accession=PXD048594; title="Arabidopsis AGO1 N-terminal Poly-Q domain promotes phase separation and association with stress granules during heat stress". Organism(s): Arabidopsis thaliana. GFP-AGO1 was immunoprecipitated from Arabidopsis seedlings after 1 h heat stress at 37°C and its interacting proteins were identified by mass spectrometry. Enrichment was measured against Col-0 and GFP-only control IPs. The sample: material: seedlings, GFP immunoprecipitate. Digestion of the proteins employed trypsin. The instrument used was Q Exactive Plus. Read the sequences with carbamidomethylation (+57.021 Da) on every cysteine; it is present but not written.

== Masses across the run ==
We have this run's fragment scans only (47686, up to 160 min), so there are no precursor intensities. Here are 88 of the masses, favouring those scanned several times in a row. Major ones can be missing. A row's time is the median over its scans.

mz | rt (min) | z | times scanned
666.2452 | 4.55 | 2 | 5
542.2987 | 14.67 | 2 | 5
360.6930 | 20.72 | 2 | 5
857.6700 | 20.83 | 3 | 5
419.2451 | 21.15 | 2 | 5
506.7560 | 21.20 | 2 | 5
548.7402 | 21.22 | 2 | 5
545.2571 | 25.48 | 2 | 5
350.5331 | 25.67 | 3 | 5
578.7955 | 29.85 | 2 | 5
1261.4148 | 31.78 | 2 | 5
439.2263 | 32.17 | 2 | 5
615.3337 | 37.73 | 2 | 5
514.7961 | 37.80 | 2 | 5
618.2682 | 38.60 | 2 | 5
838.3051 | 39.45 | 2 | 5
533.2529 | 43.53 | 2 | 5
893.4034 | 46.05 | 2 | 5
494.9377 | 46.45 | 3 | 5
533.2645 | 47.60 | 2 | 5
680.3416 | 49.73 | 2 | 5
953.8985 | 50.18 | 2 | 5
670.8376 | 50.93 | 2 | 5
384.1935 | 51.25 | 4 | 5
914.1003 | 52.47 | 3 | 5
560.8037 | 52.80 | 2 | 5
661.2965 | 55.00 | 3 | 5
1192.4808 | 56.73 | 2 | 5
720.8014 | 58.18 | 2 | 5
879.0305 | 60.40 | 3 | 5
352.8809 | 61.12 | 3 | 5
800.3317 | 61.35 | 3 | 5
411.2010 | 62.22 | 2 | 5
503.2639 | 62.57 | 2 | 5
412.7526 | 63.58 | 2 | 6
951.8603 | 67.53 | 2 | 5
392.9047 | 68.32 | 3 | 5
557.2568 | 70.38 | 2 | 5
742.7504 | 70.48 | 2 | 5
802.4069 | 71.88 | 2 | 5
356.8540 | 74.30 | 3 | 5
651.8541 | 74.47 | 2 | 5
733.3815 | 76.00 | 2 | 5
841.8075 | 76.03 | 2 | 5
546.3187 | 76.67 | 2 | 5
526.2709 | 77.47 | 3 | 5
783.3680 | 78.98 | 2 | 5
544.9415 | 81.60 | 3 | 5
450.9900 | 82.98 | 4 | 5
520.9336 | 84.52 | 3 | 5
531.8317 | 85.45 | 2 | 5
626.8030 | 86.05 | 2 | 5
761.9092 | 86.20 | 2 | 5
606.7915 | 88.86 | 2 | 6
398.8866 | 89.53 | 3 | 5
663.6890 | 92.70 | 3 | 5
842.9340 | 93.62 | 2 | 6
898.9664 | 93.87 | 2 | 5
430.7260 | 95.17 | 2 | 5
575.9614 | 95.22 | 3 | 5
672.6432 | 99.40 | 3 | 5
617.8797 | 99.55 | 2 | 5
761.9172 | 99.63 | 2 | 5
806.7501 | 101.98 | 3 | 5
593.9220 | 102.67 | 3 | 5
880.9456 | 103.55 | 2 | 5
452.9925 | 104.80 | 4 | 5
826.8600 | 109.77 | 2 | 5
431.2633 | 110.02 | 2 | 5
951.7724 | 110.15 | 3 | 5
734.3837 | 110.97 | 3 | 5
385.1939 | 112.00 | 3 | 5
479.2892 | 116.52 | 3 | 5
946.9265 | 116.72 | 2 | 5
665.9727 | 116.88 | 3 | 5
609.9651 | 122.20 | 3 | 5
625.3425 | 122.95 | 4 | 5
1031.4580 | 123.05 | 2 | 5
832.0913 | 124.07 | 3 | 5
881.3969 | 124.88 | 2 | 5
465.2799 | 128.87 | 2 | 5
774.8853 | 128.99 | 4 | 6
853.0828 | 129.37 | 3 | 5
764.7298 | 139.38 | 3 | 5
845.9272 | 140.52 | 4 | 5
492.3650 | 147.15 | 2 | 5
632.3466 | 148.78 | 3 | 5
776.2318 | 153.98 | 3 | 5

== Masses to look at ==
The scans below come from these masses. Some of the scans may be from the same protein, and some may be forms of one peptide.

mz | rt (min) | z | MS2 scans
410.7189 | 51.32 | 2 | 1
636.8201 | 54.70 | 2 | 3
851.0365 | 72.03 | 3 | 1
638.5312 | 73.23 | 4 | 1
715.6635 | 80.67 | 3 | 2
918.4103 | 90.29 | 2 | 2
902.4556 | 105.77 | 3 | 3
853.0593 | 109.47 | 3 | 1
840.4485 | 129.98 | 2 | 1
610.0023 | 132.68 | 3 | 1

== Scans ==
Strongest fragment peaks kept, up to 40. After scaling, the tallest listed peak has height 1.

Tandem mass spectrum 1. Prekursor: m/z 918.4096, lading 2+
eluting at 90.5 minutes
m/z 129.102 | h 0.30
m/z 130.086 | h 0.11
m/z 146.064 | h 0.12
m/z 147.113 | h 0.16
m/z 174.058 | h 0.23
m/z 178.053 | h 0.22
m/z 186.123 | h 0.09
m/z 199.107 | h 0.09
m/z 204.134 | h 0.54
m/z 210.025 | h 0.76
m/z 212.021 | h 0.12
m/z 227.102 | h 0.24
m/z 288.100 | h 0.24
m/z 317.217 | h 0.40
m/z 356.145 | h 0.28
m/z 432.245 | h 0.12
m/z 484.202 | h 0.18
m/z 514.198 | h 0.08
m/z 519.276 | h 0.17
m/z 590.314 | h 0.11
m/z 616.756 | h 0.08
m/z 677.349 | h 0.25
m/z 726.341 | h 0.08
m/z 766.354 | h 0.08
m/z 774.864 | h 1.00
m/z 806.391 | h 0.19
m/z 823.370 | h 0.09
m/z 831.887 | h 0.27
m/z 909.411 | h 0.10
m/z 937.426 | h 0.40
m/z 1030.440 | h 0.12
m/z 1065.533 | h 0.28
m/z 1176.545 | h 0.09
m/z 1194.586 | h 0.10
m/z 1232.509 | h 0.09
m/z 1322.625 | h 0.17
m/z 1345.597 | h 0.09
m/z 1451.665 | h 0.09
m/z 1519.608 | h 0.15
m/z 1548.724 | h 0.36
Peak labels:
m/z 129.102: y1-H2O
m/z 130.086: y1-NH3
m/z 146.064: a1
m/z 147.113: y1
m/z 174.058: b1
m/z 186.123: y2-H2O
m/z 199.107: internal-PE-CO
m/z 204.134: y2
m/z 227.102: internal-PE
m/z 288.100: b2
m/z 317.217: y3
m/z 356.145: internal-PEE
m/z 432.245: y4
m/z 484.202: internal-PEEQ
m/z 514.198: b4
m/z 519.276: y5
m/z 590.314: y6
m/z 677.349: y7
m/z 726.341: y13++
m/z 766.354: y14-NH3++
m/z 774.864: y14++
m/z 806.391: y8
m/z 823.370: y15-NH3++
m/z 831.887: y15++
m/z 909.411: precursor-H2O++
m/z 937.426: y9
m/z 1030.440: b8
m/z 1065.533: y10
m/z 1176.545: y11-NH3
m/z 1322.625: y12
m/z 1451.665: y13
m/z 1519.608: b13
m/z 1548.724: y14
Candidate: (ac)-MNPEEQKMESASDLGK
Certainty: 99%
Alternatives: none
Protein: AT4g26650/T15N24_100 (At4g26650, Q8W569)

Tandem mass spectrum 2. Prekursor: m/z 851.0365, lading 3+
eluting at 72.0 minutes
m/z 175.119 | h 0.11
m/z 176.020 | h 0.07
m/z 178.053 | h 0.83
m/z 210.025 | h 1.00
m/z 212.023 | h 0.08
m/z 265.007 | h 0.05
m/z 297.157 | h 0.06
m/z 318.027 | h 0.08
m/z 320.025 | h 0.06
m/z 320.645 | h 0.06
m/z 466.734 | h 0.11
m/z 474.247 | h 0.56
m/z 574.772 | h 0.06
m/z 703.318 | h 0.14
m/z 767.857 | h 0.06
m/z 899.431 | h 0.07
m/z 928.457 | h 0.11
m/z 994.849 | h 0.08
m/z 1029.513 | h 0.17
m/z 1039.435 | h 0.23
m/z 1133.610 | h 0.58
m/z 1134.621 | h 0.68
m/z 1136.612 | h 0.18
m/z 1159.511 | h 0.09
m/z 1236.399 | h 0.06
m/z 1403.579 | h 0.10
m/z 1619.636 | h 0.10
Peak labels:
m/z 175.119: y1
m/z 466.734: y8++
m/z 474.247: y4
m/z 574.772: y10++
m/z 703.318: y6
m/z 899.431: b8
m/z 1039.435: b18++
m/z 1159.511: b10
m/z 1403.579: b12
m/z 1619.636: b14
Candidate: LAEDRQGEMEEDTDTKNDPMAR
Certainty: 90%
Alternatives: none
Protein: hypothetical protein (At1g13690, A0A178WKP3)

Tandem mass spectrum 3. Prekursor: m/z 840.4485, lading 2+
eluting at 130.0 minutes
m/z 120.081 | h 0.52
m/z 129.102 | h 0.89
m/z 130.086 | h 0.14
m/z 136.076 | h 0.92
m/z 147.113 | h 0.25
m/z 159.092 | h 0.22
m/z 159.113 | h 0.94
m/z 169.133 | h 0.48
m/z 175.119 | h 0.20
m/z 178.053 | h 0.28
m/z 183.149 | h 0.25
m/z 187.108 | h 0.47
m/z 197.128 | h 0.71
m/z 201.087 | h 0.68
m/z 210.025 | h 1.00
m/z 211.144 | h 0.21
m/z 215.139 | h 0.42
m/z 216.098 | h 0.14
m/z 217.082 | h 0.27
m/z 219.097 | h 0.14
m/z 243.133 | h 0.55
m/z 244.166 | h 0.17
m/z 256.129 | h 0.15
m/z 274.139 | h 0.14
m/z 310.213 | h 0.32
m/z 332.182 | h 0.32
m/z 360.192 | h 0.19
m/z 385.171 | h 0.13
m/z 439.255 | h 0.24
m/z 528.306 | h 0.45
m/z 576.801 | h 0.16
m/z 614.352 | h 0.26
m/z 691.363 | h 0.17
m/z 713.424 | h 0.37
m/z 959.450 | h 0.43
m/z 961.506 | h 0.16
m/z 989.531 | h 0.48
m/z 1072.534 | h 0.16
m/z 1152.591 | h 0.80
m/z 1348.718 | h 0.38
Peak labels:
m/z 120.081: imm F
m/z 136.076: imm Y
m/z 197.128: b2-H2O
m/z 201.087: y2-H2O
m/z 215.139: b2
m/z 219.097: y2
m/z 243.133: internal-IE
m/z 244.166: a3
m/z 310.213: internal-PVI
m/z 332.182: y3
m/z 360.192: internal-YPV
m/z 439.255: internal-PVIE
m/z 528.306: y5
m/z 576.801: b10++
m/z 614.352: b6
m/z 691.363: y6
m/z 713.424: b7
m/z 989.531: b9
m/z 1152.591: b10
m/z 1348.718: b12
Candidate: LTGKDVVFEYPVIEA
Certainty: 99%
Alternatives: none
Protein: Small ribosomal subunit protein eS7y (RPS7B, Q9M885)

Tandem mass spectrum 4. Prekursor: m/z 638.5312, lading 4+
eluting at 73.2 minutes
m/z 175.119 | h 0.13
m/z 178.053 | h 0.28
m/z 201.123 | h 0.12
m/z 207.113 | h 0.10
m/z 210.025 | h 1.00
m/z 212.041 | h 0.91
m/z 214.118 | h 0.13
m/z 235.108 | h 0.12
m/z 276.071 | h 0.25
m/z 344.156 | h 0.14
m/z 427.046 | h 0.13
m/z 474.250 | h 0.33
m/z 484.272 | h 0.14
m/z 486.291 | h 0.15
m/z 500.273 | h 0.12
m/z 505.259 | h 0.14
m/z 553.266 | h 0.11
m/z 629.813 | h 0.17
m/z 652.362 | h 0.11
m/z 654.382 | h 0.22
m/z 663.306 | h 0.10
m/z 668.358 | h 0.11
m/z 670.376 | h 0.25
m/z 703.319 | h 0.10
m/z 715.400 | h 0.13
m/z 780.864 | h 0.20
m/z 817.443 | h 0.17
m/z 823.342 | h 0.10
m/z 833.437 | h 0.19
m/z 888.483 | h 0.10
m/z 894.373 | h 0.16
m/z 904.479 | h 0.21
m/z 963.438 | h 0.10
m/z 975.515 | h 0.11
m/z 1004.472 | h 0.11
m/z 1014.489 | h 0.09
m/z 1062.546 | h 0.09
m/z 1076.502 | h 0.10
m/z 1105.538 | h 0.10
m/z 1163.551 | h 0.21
Same neutral mass as scan 2, at another charge. Shared peaks include scan 2's y1, y4 and y6.
Peak labels:
m/z 175.119: y1
m/z 474.250: y4
m/z 703.319: y6
Candidate: LAEDRQGEMEEDTDTKNDPMAR
Certainty: 60%
Alternatives: none
Protein: hypothetical protein (At1g13690, A0A178WKP3), if the peptide is right

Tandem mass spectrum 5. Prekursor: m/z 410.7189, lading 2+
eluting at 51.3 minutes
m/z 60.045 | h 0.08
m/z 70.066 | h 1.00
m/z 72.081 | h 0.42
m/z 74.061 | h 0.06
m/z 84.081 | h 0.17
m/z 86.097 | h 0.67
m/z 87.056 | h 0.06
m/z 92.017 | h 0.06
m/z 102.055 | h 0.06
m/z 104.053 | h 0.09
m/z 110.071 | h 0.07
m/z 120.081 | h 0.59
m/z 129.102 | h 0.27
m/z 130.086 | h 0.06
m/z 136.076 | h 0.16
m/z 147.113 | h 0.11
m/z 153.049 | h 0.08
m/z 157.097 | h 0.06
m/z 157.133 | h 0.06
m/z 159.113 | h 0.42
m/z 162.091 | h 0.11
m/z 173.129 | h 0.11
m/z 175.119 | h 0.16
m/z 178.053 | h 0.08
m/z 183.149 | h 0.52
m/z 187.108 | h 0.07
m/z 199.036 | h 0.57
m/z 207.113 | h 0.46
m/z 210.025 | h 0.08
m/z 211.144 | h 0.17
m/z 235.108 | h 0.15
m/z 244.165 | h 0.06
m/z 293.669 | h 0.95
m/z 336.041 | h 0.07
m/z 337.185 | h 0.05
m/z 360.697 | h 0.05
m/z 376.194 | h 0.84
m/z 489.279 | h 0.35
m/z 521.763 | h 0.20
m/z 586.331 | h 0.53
Peak labels:
m/z 60.045: imm S
m/z 70.066: imm P
m/z 86.097: imm L/I
m/z 120.081: imm F
m/z 175.119: y1
m/z 183.149: internal-PI-CO
m/z 207.113: a2
m/z 211.144: internal-PI
m/z 235.108: b2
m/z 293.669: y6++
m/z 337.185: y7++
m/z 376.194: y4
m/z 489.279: y5
m/z 586.331: y6
Candidate: FSPIGSGR
Certainty: 99%
Alternatives: none
Protein: AT4g26650/T15N24_100 (At4g26650, Q8W569)

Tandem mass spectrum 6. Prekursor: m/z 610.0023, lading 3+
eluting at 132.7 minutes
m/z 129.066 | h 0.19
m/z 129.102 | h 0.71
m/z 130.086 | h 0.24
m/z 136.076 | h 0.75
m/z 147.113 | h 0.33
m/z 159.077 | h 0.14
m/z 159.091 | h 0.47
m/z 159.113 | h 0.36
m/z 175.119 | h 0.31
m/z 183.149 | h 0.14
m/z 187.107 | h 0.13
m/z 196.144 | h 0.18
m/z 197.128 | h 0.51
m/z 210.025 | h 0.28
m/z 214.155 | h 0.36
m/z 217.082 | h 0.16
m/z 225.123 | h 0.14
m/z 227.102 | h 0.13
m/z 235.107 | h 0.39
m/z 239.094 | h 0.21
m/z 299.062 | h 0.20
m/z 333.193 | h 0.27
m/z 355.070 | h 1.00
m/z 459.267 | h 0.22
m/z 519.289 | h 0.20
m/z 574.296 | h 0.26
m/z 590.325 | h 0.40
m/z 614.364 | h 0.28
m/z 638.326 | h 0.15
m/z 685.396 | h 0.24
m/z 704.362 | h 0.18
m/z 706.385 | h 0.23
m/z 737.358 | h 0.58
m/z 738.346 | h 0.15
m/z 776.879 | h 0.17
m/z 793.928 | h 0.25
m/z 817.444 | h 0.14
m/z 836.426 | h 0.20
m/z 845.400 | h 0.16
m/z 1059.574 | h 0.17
Peak labels:
m/z 129.102: y1-H2O
m/z 130.086: y1-NH3
m/z 147.113: y1
m/z 159.091: imm W
m/z 214.155: a2
m/z 225.123: b2-NH3
m/z 333.193: y2
m/z 638.326: b6-H2O
m/z 704.362: y5
m/z 706.385: y11-NH3++
m/z 793.928: y13++
m/z 817.444: y6
m/z 1059.574: y8
Candidate: QISAQQINKIEELWK
Certainty: 90%
Alternatives: none
Protein: Regulator of nonsense transcripts 1 homolog (UPF1, Q9FJR0)

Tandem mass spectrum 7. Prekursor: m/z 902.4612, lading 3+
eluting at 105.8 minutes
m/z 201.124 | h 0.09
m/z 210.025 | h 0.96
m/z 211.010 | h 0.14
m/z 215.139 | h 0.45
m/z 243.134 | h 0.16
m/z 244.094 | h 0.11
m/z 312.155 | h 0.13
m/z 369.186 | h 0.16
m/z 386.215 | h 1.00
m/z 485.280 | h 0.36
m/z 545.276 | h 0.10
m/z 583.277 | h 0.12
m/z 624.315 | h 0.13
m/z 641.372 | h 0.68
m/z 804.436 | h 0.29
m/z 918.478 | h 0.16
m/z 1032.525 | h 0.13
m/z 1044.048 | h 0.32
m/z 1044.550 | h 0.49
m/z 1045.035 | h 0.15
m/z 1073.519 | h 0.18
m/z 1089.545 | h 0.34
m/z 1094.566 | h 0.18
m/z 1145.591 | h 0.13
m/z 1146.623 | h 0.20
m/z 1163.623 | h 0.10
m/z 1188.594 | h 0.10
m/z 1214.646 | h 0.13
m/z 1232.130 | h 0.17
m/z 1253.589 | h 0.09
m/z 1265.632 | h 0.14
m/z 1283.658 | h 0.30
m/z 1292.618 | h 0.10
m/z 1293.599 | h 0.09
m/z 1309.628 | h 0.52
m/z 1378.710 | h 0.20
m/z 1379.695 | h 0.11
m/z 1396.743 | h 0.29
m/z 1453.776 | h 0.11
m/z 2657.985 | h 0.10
Peak labels:
m/z 201.124: internal-LS
m/z 215.139: a2
m/z 243.134: b2
m/z 312.155: b3-H2O
m/z 369.186: y3-NH3
m/z 386.215: y3
m/z 485.280: y4
m/z 545.276: y10++
m/z 641.372: y6
m/z 804.436: y7
m/z 918.478: y8
m/z 1032.525: y9
m/z 1044.048: y19++
m/z 1044.550: y19++ 13C
m/z 1073.519: b10
m/z 1089.545: y10
m/z 1094.566: y20++
m/z 1188.594: y22++
m/z 1232.130: y23++
m/z 1283.658: b12
m/z 1309.628: y12
m/z 1396.743: b13
m/z 1453.776: b14
Candidate: ELSSTTPNRSPLIGYGNNYGVVPNR
Certainty: 99%
Alternatives: none
Protein: AT4g26650/T15N24_100 (At4g26650, Q8W569)

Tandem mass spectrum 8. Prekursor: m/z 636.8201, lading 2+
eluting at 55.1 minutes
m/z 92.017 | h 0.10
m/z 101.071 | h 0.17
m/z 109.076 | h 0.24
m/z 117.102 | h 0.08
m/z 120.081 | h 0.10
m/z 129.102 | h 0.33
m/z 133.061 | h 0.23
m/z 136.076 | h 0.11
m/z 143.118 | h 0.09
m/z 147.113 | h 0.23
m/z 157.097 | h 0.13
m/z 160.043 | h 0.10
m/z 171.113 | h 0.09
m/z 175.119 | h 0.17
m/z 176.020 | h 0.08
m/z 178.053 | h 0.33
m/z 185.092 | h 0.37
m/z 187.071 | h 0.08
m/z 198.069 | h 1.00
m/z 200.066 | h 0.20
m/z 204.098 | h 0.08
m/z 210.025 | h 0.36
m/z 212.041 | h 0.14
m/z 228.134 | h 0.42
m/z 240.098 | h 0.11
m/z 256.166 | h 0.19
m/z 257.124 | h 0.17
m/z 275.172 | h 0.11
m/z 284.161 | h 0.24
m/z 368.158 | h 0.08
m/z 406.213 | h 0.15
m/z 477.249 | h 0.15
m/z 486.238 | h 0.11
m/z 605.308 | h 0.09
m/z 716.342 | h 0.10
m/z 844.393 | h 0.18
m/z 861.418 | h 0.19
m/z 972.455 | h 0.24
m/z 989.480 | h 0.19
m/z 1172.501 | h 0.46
Peak labels:
m/z 101.071: imm Q
m/z 129.102: y1-H2O
m/z 147.113: y1
m/z 157.097: a2
m/z 185.092: b2
m/z 256.166: a3
m/z 275.172: y2
m/z 284.161: b3
m/z 406.213: y3
m/z 477.249: y4
m/z 605.308: y5
m/z 716.342: y6-NH3
m/z 844.393: y7-NH3
m/z 861.418: y7
m/z 972.455: y8-NH3
m/z 989.480: y8
Candidate: (ac)-AAVQQQQAMQK
Certainty: 99%
Alternatives: none
Protein: hypothetical protein (At1g13690, A0A178WKP3)

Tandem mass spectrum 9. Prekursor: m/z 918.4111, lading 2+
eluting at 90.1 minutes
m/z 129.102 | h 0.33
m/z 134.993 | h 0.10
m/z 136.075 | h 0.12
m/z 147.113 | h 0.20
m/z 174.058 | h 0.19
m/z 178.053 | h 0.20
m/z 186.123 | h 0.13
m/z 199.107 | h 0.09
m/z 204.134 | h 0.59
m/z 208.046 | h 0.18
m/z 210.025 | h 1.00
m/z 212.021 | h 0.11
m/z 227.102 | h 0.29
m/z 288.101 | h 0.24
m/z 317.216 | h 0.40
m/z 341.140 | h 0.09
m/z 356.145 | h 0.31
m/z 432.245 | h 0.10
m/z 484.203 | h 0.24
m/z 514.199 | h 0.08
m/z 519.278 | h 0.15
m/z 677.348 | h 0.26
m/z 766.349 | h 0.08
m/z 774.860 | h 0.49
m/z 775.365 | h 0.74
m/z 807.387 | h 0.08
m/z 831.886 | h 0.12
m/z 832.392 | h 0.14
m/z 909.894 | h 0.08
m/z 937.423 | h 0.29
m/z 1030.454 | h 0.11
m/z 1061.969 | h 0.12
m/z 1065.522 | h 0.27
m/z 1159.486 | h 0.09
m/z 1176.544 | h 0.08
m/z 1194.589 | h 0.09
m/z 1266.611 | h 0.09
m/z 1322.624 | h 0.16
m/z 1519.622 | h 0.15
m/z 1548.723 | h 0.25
The same precursor as scan 1 and at about the same time. The peaks in common include scan 1's y5, y7, y9, y10, y12, y14, y14++ and y15++.
Peak labels:
m/z 129.102: y1-H2O
m/z 147.113: y1
m/z 174.058: b1
m/z 186.123: y2-H2O
m/z 199.107: internal-PE-CO
m/z 204.134: y2
m/z 227.102: internal-PE
m/z 288.101: b2
m/z 317.216: y3
m/z 356.145: internal-PEE
m/z 432.245: y4
m/z 484.203: internal-PEEQ
m/z 514.199: b4
m/z 519.278: y5
m/z 677.348: y7
m/z 766.349: y14-NH3++
m/z 774.860: y14++
m/z 775.365: y14++ 13C
m/z 831.886: y15++
m/z 832.392: y15++ 13C
m/z 909.894: precursor-NH3++
m/z 937.423: y9
m/z 1065.522: y10
m/z 1159.486: b9
m/z 1176.544: y11-NH3
m/z 1322.624: y12
m/z 1519.622: b13
m/z 1548.723: y14
Candidate: (ac)-MNPEEQKMESASDLGK
Certainty: 99%
Alternatives: none
Protein: AT4g26650/T15N24_100 (At4g26650, Q8W569)

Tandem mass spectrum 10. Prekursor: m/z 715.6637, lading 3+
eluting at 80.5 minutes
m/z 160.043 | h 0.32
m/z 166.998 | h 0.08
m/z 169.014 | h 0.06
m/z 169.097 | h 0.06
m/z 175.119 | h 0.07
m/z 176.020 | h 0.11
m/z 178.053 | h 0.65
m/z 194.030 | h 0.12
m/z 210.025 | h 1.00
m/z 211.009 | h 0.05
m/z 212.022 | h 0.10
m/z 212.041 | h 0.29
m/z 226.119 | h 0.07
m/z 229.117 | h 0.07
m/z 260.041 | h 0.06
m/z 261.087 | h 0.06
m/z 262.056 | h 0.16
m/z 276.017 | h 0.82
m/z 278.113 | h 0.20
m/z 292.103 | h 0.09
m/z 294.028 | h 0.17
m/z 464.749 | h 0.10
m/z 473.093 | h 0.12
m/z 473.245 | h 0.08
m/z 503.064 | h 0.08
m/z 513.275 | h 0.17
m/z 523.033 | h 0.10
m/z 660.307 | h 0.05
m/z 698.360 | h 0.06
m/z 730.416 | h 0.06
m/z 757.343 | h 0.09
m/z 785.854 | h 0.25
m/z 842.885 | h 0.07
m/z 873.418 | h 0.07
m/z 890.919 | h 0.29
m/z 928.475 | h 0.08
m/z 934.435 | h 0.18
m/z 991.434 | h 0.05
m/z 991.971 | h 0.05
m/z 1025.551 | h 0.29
Peak labels:
m/z 175.119: y1
m/z 261.087: b2-NH3
m/z 278.113: b2
m/z 473.245: y4
m/z 757.343: y13++
m/z 785.854: y14++
m/z 890.919: y16++
m/z 934.435: y17++
Candidate: YNSPIGYNRGDSAYNPSNR
Certainty: 90%
Alternatives: none
Protein: AT4g26650/T15N24_100 (At4g26650, Q8W569)

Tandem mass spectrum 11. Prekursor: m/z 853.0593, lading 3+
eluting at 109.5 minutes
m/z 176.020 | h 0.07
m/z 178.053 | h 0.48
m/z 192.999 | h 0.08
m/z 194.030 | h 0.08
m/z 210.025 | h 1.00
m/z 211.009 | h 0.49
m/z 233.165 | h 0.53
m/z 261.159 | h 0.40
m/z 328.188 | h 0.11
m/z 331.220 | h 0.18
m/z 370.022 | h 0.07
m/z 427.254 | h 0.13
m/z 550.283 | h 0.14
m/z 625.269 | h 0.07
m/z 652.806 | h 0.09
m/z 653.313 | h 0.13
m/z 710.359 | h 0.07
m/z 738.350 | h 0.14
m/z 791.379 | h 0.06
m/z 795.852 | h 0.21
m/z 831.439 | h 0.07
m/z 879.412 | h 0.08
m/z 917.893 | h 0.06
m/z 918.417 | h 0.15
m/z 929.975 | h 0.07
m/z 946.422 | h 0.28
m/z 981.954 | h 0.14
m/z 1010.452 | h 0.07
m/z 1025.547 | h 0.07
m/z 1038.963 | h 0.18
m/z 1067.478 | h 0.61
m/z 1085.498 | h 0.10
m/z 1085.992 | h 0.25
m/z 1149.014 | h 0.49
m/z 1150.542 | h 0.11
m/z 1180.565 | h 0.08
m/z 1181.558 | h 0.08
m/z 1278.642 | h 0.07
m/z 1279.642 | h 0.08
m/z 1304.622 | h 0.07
Peak labels:
m/z 233.165: a2
m/z 261.159: b2
m/z 331.220: y2
m/z 652.806: y12++
m/z 653.313: y12++ 13C
m/z 710.359: y6-H2O
m/z 795.852: y15++
m/z 946.422: y18++
m/z 981.954: y19++
m/z 1010.452: y20++
m/z 1038.963: y21++
m/z 1067.478: y22++
m/z 1149.014: y23++
Candidate: LFYGGGAGMIGNDNFGSGNPNADRR
Certainty: 90%
Alternatives: none
Protein: Regulator of nonsense transcripts 1 homolog (UPF1, Q9FJR0)

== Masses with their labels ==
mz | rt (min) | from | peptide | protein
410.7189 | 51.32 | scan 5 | FSPIGSGR | AT4g26650/T15N24_100 (Q8W569)
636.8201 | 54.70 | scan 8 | (ac)-AAVQQQQAMQK | hypothetical protein (A0A178WKP3)
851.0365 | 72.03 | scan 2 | LAEDRQGEMEEDTDTKNDPMAR | hypothetical protein (A0A178WKP3)
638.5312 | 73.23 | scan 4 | LAEDRQGEMEEDTDTKNDPMAR (uncertain) | hypothetical protein (A0A178WKP3), if the peptide is right
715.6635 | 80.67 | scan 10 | YNSPIGYNRGDSAYNPSNR | AT4g26650/T15N24_100 (Q8W569)
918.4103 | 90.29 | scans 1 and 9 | (ac)-MNPEEQKMESASDLGK | AT4g26650/T15N24_100 (Q8W569)
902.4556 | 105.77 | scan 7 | ELSSTTPNRSPLIGYGNNYGVVPNR | AT4g26650/T15N24_100 (Q8W569)
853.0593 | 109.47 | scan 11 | LFYGGGAGMIGNDNFGSGNPNADRR | UPF1
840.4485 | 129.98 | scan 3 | LTGKDVVFEYPVIEA | RPS7B
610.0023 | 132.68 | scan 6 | QISAQQINKIEELWK | UPF1

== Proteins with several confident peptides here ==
- Scans 1, 5, 7, 9 and 10: 4 peptides of AT4g26650/T15N24_100 (At4g26650, Q8W569). These scans cover residues 1-16, 201-225, 250-257 and 301-319 of its 455 residues.
- Scans 2 and 8: 2 peptides of hypothetical protein (At1g13690, A0A178WKP3). These scans cover residues 2-12 and 145-166 of its 177 residues. Scan 4 may belong here too.
- Scans 6 and 11: 2 peptides of Regulator of nonsense transcripts 1 homolog (UPF1, Q9FJR0). These scans cover residues 275-289 and 945-969 of its 1254 residues.